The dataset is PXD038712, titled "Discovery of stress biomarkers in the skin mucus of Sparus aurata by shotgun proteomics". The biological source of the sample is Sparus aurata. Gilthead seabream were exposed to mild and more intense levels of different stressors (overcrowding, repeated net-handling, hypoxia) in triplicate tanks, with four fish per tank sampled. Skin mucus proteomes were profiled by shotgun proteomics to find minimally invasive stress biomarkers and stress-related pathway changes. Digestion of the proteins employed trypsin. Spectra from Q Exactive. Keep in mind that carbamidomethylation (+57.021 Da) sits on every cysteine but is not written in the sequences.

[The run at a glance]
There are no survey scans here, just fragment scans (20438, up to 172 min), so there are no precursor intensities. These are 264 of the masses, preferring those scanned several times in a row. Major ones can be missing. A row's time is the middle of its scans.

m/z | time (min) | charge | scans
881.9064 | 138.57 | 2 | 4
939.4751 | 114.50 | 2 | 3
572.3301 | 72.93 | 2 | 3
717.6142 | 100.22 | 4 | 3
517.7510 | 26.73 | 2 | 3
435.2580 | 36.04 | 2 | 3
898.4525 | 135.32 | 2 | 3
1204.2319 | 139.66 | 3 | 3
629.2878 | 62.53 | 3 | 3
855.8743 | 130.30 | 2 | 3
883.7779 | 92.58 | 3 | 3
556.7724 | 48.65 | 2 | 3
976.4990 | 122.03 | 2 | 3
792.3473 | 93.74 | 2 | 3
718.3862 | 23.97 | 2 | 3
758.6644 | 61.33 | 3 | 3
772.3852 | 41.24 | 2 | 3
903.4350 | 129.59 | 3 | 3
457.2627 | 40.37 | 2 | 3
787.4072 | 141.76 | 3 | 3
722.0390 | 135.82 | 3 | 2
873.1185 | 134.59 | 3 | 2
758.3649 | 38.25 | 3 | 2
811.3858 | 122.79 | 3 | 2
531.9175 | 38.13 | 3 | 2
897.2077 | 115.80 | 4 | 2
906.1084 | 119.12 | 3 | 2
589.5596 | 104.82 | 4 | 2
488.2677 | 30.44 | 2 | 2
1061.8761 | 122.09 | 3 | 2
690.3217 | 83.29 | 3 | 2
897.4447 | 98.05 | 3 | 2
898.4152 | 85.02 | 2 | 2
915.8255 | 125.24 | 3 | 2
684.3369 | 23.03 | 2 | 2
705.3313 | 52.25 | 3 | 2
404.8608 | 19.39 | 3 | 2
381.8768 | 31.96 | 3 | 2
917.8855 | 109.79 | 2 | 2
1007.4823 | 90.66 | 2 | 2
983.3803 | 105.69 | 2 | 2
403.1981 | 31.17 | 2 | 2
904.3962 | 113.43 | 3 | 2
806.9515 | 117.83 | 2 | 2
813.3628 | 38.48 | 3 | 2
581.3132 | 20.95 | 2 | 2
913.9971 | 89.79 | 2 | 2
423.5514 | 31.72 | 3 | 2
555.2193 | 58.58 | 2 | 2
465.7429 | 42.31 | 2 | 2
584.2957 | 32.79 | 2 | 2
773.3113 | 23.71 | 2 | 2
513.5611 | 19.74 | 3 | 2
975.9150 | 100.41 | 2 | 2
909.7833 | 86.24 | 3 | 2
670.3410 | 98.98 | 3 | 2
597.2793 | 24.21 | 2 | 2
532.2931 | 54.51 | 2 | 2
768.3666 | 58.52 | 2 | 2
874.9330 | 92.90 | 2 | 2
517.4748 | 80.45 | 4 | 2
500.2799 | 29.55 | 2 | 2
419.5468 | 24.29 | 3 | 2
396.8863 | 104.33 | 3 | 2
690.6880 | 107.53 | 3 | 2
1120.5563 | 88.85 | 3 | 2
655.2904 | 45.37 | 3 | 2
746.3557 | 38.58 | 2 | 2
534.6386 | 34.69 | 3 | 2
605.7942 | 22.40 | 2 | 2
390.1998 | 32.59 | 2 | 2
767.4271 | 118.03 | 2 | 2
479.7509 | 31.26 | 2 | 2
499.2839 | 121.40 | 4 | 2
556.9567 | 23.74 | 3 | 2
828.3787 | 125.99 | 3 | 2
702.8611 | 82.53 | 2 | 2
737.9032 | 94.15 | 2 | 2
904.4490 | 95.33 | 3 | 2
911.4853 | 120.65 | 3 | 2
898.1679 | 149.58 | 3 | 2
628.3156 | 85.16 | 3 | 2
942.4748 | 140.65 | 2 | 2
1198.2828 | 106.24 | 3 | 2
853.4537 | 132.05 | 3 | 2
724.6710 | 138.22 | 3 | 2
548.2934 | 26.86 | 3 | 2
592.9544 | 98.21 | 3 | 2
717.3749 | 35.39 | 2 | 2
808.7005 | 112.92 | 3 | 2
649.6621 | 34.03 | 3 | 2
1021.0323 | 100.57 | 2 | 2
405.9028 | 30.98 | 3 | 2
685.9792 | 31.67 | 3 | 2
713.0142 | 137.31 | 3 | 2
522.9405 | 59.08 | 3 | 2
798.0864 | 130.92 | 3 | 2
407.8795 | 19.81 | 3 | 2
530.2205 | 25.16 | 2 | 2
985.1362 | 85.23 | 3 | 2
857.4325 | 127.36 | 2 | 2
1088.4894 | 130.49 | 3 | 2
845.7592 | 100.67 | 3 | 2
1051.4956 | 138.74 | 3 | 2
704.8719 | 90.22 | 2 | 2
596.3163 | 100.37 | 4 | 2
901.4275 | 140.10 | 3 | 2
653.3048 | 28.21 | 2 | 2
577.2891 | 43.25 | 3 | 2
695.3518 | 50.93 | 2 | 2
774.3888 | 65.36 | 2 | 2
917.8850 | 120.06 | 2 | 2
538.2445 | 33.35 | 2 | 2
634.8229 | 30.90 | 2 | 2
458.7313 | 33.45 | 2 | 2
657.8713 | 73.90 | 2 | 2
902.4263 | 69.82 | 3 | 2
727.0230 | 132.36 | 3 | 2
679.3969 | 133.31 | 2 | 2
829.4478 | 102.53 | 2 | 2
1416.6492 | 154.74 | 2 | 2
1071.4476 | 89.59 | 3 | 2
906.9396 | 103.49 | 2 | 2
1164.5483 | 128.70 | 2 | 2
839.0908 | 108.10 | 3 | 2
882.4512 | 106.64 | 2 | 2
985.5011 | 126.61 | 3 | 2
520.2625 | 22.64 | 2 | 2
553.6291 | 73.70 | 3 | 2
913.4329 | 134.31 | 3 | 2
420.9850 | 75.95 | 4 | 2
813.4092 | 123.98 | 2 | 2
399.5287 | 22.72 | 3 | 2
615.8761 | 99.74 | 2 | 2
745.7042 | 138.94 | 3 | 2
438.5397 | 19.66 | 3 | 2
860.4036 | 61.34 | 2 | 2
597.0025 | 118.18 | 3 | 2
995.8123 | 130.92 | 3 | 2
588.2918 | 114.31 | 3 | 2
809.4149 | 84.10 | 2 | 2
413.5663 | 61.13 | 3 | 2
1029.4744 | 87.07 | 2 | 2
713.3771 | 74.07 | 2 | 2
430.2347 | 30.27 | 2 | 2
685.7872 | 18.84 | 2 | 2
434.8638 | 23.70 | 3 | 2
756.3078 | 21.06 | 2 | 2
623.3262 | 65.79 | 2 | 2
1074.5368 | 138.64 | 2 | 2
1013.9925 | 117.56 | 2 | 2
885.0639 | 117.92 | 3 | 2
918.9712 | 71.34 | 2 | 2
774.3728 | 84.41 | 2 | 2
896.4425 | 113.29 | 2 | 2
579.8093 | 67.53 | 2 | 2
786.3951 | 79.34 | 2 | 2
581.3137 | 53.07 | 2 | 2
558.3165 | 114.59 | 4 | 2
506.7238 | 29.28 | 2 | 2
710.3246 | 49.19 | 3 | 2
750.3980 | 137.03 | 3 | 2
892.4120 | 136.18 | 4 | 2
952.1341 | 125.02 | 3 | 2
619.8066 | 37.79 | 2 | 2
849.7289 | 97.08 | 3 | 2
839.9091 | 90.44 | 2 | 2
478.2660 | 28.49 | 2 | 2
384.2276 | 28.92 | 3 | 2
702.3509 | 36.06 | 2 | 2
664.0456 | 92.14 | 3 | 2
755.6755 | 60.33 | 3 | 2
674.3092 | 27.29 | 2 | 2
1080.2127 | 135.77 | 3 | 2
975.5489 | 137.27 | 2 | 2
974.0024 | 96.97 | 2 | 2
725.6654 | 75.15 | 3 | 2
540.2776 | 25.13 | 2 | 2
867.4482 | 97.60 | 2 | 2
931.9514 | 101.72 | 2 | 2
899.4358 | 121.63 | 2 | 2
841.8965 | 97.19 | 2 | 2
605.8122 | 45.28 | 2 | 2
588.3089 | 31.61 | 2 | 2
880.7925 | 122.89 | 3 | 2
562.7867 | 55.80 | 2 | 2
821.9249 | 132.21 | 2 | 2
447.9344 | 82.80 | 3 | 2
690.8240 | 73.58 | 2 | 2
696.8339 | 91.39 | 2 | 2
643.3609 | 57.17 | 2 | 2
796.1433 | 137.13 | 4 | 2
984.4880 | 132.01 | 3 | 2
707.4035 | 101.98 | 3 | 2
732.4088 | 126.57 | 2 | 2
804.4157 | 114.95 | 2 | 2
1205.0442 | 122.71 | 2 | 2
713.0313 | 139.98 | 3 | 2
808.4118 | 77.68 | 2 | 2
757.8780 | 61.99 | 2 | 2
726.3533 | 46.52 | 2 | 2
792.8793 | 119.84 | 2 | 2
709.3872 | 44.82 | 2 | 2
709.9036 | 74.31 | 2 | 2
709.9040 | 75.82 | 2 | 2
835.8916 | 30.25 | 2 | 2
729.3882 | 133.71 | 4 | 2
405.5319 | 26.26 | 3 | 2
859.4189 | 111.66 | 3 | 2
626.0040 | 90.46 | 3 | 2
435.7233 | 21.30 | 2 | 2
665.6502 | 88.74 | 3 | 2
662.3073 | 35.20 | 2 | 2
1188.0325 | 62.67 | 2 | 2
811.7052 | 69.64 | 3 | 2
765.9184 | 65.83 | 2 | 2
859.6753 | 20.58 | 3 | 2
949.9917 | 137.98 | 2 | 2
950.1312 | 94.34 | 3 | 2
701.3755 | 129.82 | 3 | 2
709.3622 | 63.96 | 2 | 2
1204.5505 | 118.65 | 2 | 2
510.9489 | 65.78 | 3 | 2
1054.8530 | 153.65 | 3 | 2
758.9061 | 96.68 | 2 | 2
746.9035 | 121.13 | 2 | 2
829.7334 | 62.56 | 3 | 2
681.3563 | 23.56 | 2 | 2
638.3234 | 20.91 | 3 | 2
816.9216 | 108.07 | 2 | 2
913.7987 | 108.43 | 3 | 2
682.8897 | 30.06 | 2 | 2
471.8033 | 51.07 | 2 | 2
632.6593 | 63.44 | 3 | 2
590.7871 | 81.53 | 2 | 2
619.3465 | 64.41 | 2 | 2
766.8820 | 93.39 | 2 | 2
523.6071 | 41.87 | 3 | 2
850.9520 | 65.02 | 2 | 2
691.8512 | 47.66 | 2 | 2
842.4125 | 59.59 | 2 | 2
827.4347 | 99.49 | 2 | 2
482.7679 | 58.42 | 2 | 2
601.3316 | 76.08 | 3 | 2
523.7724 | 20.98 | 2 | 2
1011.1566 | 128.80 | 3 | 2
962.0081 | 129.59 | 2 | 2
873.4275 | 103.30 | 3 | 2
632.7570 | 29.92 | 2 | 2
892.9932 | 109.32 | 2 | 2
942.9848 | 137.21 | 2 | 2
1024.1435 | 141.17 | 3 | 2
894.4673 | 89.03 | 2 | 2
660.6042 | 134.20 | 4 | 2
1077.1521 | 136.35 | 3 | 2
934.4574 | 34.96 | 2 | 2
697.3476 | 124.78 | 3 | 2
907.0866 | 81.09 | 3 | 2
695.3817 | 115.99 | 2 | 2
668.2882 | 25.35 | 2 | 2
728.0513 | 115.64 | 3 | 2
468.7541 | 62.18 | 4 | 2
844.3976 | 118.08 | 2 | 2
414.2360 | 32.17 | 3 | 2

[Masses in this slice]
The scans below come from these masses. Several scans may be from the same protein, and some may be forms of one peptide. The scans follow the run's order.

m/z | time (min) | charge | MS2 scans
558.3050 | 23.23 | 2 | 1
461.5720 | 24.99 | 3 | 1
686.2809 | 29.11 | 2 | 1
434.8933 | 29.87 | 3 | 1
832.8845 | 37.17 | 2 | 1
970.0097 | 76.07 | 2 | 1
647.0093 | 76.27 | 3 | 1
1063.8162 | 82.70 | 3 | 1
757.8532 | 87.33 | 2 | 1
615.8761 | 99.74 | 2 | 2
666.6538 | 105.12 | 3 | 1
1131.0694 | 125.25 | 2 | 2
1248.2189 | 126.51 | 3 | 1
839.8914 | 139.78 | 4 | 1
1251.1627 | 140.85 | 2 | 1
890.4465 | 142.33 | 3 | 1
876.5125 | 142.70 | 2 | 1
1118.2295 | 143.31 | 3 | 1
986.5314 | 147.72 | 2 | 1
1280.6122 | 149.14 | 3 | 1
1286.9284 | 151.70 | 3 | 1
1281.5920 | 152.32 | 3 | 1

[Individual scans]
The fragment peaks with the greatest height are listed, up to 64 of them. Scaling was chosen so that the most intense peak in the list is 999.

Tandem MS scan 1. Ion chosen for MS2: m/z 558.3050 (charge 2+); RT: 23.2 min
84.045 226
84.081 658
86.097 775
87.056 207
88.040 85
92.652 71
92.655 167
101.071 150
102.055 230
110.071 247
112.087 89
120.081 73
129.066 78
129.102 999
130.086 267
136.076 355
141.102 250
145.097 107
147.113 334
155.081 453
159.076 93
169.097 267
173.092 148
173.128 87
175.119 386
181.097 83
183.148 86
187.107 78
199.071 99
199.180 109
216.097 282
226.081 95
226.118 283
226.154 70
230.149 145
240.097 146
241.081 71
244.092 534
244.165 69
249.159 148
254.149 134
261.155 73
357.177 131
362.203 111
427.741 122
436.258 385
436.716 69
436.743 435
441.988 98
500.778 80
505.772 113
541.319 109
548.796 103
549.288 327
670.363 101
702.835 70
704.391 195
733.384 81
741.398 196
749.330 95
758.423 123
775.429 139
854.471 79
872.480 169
Possible peptides:
  ATAPAGTALSAGK (confidence 99%)
Marked peaks: imm K-NH3 (84.08); imm L/I (86.10); y1-H2O (129.10); y1-NH3 (130.09); a2 (145.10); y1 (147.11); b2-H2O (155.08); b2 (173.09); y2-NH3 (187.11); internal SAG (216.10); b3-H2O (226.12); y4 (362.20); y10-H2O++ (427.74); y10++ (436.74); y8 (704.39); y9 (775.43); y10-H2O (854.47); y10 (872.48)

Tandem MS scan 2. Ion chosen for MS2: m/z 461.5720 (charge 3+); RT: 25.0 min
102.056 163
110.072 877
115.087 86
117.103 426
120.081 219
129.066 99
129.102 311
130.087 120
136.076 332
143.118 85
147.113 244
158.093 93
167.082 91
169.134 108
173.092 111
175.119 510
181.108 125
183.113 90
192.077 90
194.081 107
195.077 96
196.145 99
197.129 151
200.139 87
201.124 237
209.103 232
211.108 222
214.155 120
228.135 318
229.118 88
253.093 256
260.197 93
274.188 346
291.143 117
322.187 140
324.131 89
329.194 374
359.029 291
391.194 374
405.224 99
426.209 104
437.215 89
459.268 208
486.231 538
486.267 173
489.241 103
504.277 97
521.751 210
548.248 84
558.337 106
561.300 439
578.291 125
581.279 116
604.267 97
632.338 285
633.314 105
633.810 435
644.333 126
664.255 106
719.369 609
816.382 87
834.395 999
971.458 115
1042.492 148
Possible peptides:
  VQIAHDSAGLSER (confidence 99%)
Marked peaks: imm E (102.06); imm H (110.07); internal AG (129.07); y1-NH3 (158.09); y1 (175.12); internal AH-CO (181.11); internal LS-H2O (183.11); a2 (200.14); internal LS (201.12); internal AH (209.10); b2-NH3 (211.11); b2 (228.14); internal HD (253.09); internal IAH (322.19); internal AHD (324.13); y3 (391.19); internal IAHD (437.22); y9++ (486.23); y4-H2O (486.27); y4 (504.28); y10++ (521.75); y5 (561.30); y11++ (578.29); y6 (632.34); y12-H2O++ (633.31); y12-NH3++ (633.81); y7 (719.37); y8-H2O (816.38); y8 (834.40); y9 (971.46); y10 (1042.49)

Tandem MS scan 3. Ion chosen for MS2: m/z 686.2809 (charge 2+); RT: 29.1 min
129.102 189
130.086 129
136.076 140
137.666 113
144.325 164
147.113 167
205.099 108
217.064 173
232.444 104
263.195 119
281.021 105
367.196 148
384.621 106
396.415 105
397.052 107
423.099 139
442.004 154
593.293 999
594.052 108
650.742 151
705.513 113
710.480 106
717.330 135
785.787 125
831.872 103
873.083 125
Possible peptides:
  M[+15.9949]DCQEVPEGYK (confidence 90%)
Marked peaks: y1-H2O (129.10); y1-NH3 (130.09); imm Y (136.08); y1 (147.11); y3 (367.20); b3 (423.10); y5 (593.29)

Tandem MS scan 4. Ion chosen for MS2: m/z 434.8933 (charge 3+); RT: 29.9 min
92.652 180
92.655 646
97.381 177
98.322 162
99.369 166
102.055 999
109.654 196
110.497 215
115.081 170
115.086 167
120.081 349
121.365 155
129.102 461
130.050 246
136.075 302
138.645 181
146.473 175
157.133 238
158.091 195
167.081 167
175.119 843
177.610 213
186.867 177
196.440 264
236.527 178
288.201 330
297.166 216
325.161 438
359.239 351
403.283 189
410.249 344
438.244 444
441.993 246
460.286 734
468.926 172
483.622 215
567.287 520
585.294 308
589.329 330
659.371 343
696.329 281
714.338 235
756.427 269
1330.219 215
Possible peptides:
  EGRLEEETALR (confidence 99%)
Marked peaks: a1 (102.06); y1-NH3 (158.09); y1 (175.12); y2 (288.20); b3-H2O (325.16); y3 (359.24); b4-H2O (438.24); y4 (460.29); b5-H2O (567.29); b5 (585.29); y5 (589.33); b6-H2O (696.33); b6 (714.34)

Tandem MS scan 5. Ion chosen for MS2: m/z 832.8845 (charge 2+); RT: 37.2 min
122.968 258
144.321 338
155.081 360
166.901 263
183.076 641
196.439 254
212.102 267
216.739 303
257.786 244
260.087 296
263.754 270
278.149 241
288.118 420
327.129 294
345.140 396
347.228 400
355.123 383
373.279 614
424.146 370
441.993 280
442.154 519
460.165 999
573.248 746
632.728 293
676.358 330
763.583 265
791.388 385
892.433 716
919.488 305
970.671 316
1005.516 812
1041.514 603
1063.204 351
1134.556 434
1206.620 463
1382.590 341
Possible peptides:
  EAGDSAELTDNSQLSK (confidence 90%)
Marked peaks: b2-H2O (183.08); internal GDS (260.09); internal SAE (288.12); y3 (347.23); b4-H2O (355.12); b5-H2O (442.15); b5 (460.17); y6 (676.36); y7 (791.39); y8 (892.43); y9 (1005.52); y10 (1134.56)

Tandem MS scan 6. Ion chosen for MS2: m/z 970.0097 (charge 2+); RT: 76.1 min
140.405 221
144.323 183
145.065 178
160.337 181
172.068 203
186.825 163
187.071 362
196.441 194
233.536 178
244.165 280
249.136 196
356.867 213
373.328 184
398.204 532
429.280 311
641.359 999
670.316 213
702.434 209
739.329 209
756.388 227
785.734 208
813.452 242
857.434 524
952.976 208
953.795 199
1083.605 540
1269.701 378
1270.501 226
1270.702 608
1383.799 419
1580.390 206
Possible peptides:
  DAGQGQLSVLITDPDGKPK (confidence 90%)
Marked peaks: b2 (187.07); y2 (244.17); internal PDGK (398.20); y4 (429.28); y6 (641.36); b7 (670.32); b8-H2O (739.33); y7 (756.39); y8 (857.43); y10 (1083.61); y12 (1269.70)

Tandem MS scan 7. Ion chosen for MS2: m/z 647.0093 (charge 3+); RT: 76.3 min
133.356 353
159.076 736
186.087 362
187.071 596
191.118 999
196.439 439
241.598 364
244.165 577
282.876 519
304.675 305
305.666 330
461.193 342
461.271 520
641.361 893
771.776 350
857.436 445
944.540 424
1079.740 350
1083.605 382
Same neutral mass as scan 6, in a different charge state and at about the same time. The peaks in common include that scan's b2, y2, y6, y8 and y10.
Possible peptides:
  DAGQGQLSVLITDPDGKPK (confidence 90%)
Marked peaks: a2 (159.08); b2 (187.07); y2 (244.17); y6 (641.36); y8 (857.44); y10 (1083.61)

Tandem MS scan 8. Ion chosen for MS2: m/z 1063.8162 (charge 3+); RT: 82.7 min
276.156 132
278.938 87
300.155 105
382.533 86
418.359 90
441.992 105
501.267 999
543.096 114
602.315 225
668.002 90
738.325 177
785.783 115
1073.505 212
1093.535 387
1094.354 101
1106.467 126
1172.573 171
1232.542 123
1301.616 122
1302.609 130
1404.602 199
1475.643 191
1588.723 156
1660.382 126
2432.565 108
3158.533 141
Possible peptides:
  LADPNRAYSGDEDALNDAEVNGNWTPQEK (confidence 90%)
Marked peaks: y2 (276.16); b3 (300.16); y4 (501.27); y5 (602.32); b14++ (738.33); y9 (1073.51); y10 (1172.57); y11 (1301.62); y11 13C (1302.61); b13 (1404.60); b14 (1475.64); b15 (1588.72)

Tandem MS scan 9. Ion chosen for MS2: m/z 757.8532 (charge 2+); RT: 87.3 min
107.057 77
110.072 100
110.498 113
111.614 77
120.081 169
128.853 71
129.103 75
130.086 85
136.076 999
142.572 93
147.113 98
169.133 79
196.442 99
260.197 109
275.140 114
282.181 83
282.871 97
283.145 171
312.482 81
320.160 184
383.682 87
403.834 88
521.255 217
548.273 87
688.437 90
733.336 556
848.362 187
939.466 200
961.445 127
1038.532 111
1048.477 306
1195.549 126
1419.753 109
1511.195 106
Possible peptides:
  VGYFSLDPDSTADK (confidence 99%)
Marked peaks: imm F (120.08); a2 (129.10); y1-NH3 (130.09); imm Y (136.08); y1 (147.11); b3 (320.16); y5 (521.26); y7 (733.34); y8 (848.36); y9 (961.45); y10 (1048.48); y11 (1195.55)

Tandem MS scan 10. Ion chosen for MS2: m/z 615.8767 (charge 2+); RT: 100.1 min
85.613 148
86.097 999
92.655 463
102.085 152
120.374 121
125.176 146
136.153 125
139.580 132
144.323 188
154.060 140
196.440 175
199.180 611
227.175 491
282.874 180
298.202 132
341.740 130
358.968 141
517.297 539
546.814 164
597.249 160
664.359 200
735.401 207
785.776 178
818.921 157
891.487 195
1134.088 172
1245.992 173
Possible peptides:
  ILIGVAFPTATK (confidence 90%)
Marked peaks: imm L/I (86.10); a2 (199.18); b2 (227.18); y5 (517.30); y6 (664.36); y7 (735.40); y9 (891.49)

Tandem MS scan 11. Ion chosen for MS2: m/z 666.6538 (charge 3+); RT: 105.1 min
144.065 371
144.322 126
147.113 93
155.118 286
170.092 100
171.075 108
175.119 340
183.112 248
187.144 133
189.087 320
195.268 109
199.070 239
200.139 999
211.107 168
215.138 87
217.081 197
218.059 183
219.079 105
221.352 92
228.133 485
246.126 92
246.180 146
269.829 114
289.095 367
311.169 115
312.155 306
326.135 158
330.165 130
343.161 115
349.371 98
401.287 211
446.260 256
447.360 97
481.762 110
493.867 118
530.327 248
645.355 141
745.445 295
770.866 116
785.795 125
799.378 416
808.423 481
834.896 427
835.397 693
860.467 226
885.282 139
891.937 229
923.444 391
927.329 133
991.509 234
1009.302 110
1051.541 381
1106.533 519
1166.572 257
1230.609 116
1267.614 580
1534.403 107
Possible peptides:
  DTLAGCLTDKDYDELLR (confidence 99%)
Marked peaks: y1 (175.12); a2 (189.09); b2-H2O (199.07); b2 (217.08); internal AGC (289.10); b3-H2O (312.16); b3 (330.17); y3 (401.29); y4 (530.33); y5 (645.36); y12++ (770.87); y13++ (799.38); y6 (808.42); y14++ (834.90); y14++ 13C (835.40); y7 (923.44); y8 (1051.54); y9 (1166.57); y10 (1267.61)
Probably mixed in: NLDMDSIVAEVK, charge 2, m/z 667.34; its peaks: y1 (147.11); b2 (228.13); y2 (246.18); b3 (343.16); y4 (446.26); y7 (745.45); y8 (860.47); y9 (991.51); y10 (1106.53)

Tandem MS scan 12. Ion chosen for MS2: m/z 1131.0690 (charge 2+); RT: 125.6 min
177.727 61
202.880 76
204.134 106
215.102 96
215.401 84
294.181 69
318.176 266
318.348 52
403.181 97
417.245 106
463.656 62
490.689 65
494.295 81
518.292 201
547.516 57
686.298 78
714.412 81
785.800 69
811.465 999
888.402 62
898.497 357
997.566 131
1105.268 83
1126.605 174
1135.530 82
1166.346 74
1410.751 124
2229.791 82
Possible peptides:
  DVSSLDSFGNLEVSPPVTVNGK (confidence 99%)
Marked peaks: y2 (204.13); b2 (215.10); internal PPV (294.18); y3 (318.18); internal SSLD (403.18); y4 (417.25); internal PPVTV (494.30); y5 (518.29); b7-H2O (686.30); y7 (714.41); y8 (811.47); y9 (898.50); y10 (997.57); y11 (1126.61); b11 (1135.53); y14 (1410.75)

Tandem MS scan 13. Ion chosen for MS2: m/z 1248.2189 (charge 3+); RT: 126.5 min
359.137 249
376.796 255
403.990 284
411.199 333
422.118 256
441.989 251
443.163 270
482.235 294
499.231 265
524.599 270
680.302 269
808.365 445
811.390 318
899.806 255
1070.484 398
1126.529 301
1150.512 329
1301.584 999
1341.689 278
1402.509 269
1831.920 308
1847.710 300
Possible peptides: none found

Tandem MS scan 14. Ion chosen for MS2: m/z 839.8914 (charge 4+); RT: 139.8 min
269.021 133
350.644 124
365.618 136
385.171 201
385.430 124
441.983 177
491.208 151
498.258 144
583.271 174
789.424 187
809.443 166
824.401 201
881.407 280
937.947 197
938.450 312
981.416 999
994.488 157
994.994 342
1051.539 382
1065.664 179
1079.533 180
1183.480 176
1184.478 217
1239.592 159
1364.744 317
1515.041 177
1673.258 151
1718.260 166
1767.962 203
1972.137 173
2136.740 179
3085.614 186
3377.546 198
Possible peptides:
  LDRFKEPPAFGPMCDLLWSDPGEDYGSEK (confidence 90%)
Marked peaks: y9++ (491.21); y5 (583.27); b6 (789.42); b15++ (881.41); b16++ (937.95); b16++ 13C (938.45); y9 (981.42); b17++ (994.49); b17++ 13C (994.99); y11 (1183.48); y11 13C (1184.48)

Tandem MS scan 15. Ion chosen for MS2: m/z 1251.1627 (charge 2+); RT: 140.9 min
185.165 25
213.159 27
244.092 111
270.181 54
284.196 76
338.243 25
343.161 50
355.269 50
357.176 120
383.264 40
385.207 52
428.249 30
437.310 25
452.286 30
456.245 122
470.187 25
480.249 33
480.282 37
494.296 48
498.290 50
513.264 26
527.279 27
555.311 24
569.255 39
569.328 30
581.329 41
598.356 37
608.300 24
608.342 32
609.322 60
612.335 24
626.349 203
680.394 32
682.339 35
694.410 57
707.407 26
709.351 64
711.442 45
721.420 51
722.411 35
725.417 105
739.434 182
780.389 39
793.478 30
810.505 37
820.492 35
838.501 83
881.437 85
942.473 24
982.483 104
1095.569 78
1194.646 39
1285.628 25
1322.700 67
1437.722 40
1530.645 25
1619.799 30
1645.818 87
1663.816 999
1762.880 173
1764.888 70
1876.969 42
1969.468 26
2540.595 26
Possible peptides: no peptide assigned

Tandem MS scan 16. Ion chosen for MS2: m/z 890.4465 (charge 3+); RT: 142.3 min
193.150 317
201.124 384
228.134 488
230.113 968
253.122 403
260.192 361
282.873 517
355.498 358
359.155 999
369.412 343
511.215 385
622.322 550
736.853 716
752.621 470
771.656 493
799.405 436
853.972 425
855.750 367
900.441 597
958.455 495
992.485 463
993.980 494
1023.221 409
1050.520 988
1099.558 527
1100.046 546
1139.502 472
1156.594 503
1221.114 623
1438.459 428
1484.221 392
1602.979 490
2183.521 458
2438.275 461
Possible peptides:
  TQEIVLADVIDNDSWRLWPAGDR (confidence 90%)
Marked peaks: b2 (230.11); b3 (359.16); y10++ (622.32); y12++ (736.85); y15++ (900.44); y19++ (1099.56); y9 (1156.59)

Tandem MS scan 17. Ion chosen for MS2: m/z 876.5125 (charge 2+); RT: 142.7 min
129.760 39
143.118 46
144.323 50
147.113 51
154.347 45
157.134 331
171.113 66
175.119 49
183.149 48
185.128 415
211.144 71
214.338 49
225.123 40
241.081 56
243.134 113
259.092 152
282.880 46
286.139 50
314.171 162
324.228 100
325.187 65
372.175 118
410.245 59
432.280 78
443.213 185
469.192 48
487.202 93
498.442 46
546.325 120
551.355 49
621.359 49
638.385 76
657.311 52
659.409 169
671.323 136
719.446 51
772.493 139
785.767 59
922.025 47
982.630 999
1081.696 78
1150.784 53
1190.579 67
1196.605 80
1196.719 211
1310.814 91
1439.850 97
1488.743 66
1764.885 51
Possible peptides:
  ALEELDVPILLNSVVK (confidence 99%)
Marked peaks: y1 (147.11); a2 (157.13); internal PI-CO (183.15); b2 (185.13); internal PI (211.14); internal LE-H2O (225.12); internal EE-H2O (241.08); internal LE (243.13); internal EE (259.09); b3 (314.17); internal PIL (324.23); internal LEE (372.18); y4 (432.28); b4 (443.21); internal EELD (487.20); y5 (546.33); internal PILLN (551.36); internal PILLNS (638.39); y6 (659.41); b6 (671.32); y7 (772.49); y9 (982.63); y10 (1081.70); y11 (1196.72)

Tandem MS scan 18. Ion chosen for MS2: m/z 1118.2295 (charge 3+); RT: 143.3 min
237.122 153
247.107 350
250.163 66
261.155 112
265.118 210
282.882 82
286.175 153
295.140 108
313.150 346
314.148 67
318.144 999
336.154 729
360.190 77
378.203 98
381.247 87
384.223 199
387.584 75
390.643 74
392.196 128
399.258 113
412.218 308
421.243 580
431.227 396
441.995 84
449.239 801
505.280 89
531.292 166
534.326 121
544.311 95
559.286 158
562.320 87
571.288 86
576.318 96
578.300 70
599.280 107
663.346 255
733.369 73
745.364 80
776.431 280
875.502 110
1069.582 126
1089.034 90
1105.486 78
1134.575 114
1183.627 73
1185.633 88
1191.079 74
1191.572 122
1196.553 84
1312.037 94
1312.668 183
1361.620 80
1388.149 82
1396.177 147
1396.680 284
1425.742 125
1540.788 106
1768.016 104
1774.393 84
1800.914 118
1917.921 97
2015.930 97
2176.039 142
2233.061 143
Possible peptides:
  YTAIIPTNVFGPYDNFNIENGHVLSALMNK (confidence 99%)
Marked peaks: a2 (237.12); b2-H2O (247.11); y2 (261.16); b2 (265.12); internal TAI (286.18); internal PTN-H2O (295.14); internal PTN (313.15); b3-H2O (318.14); b3 (336.15); y3 (392.20); internal TAII (399.26); internal PTNV (412.22); a4 (421.24); b4-H2O (431.23); b4 (449.24); y4 (505.28); a5 (534.33); b5-H2O (544.31); y5-NH3 (559.29); b5 (562.32); y5 (576.32); y6 (663.35); y7 (776.43); y8 (875.50); y10 (1069.58); y11 (1183.63); y12 (1312.67); y25++ (1396.18); y25++ 13C (1396.68); y13 (1425.74); y16 (1800.91); y19 (2176.04); y20 (2233.06)

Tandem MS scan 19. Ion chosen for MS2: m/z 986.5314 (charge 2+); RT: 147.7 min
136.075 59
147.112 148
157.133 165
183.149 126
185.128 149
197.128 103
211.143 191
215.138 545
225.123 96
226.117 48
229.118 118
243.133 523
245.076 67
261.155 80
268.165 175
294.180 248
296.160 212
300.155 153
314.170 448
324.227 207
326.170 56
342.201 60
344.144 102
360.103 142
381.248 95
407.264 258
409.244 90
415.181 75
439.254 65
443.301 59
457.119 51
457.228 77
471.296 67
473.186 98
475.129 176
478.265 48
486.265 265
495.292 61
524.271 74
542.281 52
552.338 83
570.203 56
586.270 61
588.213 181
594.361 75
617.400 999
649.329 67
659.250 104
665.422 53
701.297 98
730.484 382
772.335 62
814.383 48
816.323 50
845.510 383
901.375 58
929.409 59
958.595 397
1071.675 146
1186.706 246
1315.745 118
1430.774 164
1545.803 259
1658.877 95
Possible peptides:
  ELALDDEDIIDLPILFK (confidence 99%)
Marked peaks: y1 (147.11); internal LA-CO (157.13); internal LP-CO (183.15); internal LA (185.13); internal LP (211.14); a2 (215.14); b2-H2O (225.12); internal LD (229.12); b2 (243.13); internal DE (245.08); y2 (294.18); b3-H2O (296.16); internal ALD (300.16); b3 (314.17); internal LPI (324.23); internal DLP (326.17); internal DII (342.20); internal LDD (344.14); internal DDE (360.10); y3 (407.26); b4-H2O (409.24); internal ALDD (415.18); internal IDLP (439.25); internal DIID (457.23); internal PILF (471.30); internal LDDE (473.19); internal DDED (475.13); b5-H2O (524.27); b5 (542.28); y5 (617.40); y6 (730.48); y7 (845.51); b8 (901.38); y8 (958.60); y9 (1071.68); y10 (1186.71); y11 (1315.75); y12 (1430.77); y13 (1545.80); y14 (1658.88)
Probably mixed in: NPLGLVPTLETTAGEVIYESPITCDYLDEVYPQNK, charge 4, m/z 985.49; its peaks: y2 (261.16); y4 (486.27); b5 (495.29); b6 (594.36); y5 (649.33)

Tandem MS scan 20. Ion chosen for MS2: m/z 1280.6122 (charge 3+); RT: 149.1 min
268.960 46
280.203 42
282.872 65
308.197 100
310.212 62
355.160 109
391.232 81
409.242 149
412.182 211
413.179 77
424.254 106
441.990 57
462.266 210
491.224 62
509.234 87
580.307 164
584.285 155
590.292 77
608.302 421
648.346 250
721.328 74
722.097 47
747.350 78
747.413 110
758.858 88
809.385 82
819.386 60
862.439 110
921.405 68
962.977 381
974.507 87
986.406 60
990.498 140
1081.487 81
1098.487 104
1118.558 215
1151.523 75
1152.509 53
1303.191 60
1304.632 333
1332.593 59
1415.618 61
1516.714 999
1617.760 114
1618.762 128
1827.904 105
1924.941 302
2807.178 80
Possible peptides:
  SN[-17.0265]GLGPVMSGNTAYPVINCPPLTPDWGAQDVWSSLR (confidence 35%)
Marked peaks: internal PPL (308.20); internal PVI (310.21); b4 (355.16); internal PPLT (409.24); b5 (412.18); internal PVIN (424.25); y4 (462.27); b6-H2O (491.22); b6 (509.23); a7 (580.31); internal PVINC (584.29); b7-H2O (590.29); b7 (608.30); y5 (648.35); b8-H2O (721.33); y6 (747.41); y13++ (758.86); y14++ (809.39); y7 (862.44); y17++ (962.98); y8 (990.50); b12 (1098.49); y10 (1118.56); y11 (1304.63); b14 (1332.59); y13 (1516.71); y14 (1617.76); y14 13C (1618.76); y16 (1827.90); y17 (1924.94)

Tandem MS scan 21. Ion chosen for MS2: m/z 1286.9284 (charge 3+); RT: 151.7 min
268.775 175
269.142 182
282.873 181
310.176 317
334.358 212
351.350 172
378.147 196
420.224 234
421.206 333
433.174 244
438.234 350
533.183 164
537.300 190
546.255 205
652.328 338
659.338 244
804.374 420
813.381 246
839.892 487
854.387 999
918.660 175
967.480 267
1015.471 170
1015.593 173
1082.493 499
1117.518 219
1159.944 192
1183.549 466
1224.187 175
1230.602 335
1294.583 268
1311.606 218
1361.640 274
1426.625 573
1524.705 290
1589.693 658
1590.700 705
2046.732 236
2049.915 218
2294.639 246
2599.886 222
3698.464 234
Possible peptides:
  M[+15.9949]IGDLLNEQSLMYTALSEMIYDQTDISDDVQYK (confidence 99%)
Marked peaks: y2 (310.18); y3-H2O (420.22); y3-NH3 (421.21); b4 (433.17); y3 (438.23); y4 (537.30); b5 (546.26); y5 (652.33); b6 (659.34); y7 (854.39); y8 (967.48); y9 (1082.49); b10 (1117.52); y10 (1183.55); b11 (1230.60); y11-NH3 (1294.58); y11 (1311.61); b12 (1361.64); y12 (1426.63); b13 (1524.71); y13 (1589.69); y13 13C (1590.70)

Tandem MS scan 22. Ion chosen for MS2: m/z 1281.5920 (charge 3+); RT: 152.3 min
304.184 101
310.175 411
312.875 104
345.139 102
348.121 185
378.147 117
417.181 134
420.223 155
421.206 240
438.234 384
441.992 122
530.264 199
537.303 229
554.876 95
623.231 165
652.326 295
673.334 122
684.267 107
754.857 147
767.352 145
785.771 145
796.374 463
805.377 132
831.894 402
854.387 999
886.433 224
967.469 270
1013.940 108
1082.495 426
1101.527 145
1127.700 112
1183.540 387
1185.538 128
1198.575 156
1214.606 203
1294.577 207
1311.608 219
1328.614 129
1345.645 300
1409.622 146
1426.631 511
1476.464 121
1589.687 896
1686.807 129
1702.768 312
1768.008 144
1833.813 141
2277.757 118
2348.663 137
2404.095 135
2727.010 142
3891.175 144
Against scan 21, this peptide measures about 16.01 Da lighter. Recurring here: scan 21's y5, y7, y8, y9, y10, y11, y12 and y13. Shifted by that mass: scan 21's b10 to 1101.53, b11 to 1214.61, b12 to 1345.65.
Possible peptides:
  MIGDLLNEQSLMYTALSEMIYDQTDISDDVQYK (confidence 99%)
Marked peaks: y2 (310.18); internal EQS (345.14); internal SEM (348.12); b4 (417.18); y3-H2O (420.22); y3-NH3 (421.21); y3 (438.23); b5 (530.26); y4 (537.30); y5 (652.33); y6 (767.35); y7 (854.39); b8 (886.43); y8 (967.47); y9 (1082.50); b10 (1101.53); y10 (1183.54); b11 (1214.61); y11-NH3 (1294.58); y11 (1311.61); b12-NH3 (1328.61); b12 (1345.65); y12-NH3 (1409.62); y12 (1426.63); y13 (1589.69); y14 (1702.77); y15 (1833.81)

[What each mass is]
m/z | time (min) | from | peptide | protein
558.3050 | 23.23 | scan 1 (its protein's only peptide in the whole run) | ATAPAGTALSAGK | INPP5J (rests on one peptide)
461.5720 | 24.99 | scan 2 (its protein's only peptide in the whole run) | VQIAHDSAGLSER | a variant or close relative of KHSRP (rests on one peptide)
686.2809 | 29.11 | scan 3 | M[+15.9949]DCQEVPEGYK | FLNB
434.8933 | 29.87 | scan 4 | EGRLEEETALR | Serine/threonine-protein phosphatase (A0A671XG56)
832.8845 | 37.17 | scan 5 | EAGDSAELTDNSQLSK | Beta/gamma crystallin 'Greek key' domain-containing protein (A0A671WJC7)
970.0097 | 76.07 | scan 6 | DAGQGQLSVLITDPDGKPK | FLNB
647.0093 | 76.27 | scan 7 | DAGQGQLSVLITDPDGKPK | FLNB
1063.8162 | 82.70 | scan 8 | LADPNRAYSGDEDALNDAEVNGNWTPQEK | pdcd4a
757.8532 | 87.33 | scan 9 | VGYFSLDPDSTADK | QARS1
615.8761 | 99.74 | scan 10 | ILIGVAFPTATK | PADI1
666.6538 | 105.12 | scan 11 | DTLAGCLTDKDYDELLR | Amine oxidase (A0A671U7Z9)
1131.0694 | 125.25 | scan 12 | DVSSLDSFGNLEVSPPVTVNGK | PADI1
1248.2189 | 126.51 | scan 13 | no label | -
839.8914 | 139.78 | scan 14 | LDRFKEPPAFGPMCDLLWSDPGEDYGSEK | Serine/threonine-protein phosphatase (A0A671XG56)
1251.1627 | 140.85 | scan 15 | no label | -
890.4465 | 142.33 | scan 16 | TQEIVLADVIDNDSWRLWPAGDR | PAICS
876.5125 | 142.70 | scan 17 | ALEELDVPILLNSVVK | Amine oxidase (A0A671U7Z9)
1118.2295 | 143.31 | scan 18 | YTAIIPTNVFGPYDNFNIENGHVLSALMNK | GFUS
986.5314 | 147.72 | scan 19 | ELALDDEDIIDLPILFK | PADI1
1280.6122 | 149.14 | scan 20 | SN[-17.0265]GLGPVMSGNTAYPVINCPPLTPDWGAQDVWSSLR (only a guess) | PAICS, if the peptide is right
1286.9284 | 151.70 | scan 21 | M[+15.9949]IGDLLNEQSLMYTALSEMIYDQTDISDDVQYK | Amine oxidase (A0A671U7Z9)
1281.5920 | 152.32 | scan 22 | MIGDLLNEQSLMYTALSEMIYDQTDISDDVQYK | Amine oxidase (A0A671U7Z9)

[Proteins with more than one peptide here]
- Scans 3, 6 and 7: 2 peptides of Filamin B (FLNB, A0A671XU40). These scans cover residues 1542-1560 and 2430-2440 of its 2605 residues.
- Scans 4 and 14: 2 peptides of Serine/threonine-protein phosphatase (LOC115592682, A0A671XG56). These scans cover residues 56-66 and 218-246 of its 520 residues.
- Scans 10, 12 and 19: 3 peptides of protein-arginine deiminase (PADI1, A0A671YIK1). These scans cover residues 428-449, 456-467 and 584-600 of its 696 residues.
- Scans 11, 17, 21 and 22: 3 peptides of Amine oxidase (LOC115589981, A0A671U7Z9). These scans cover residues 46-62, 243-275 and 291-306 of its 542 residues.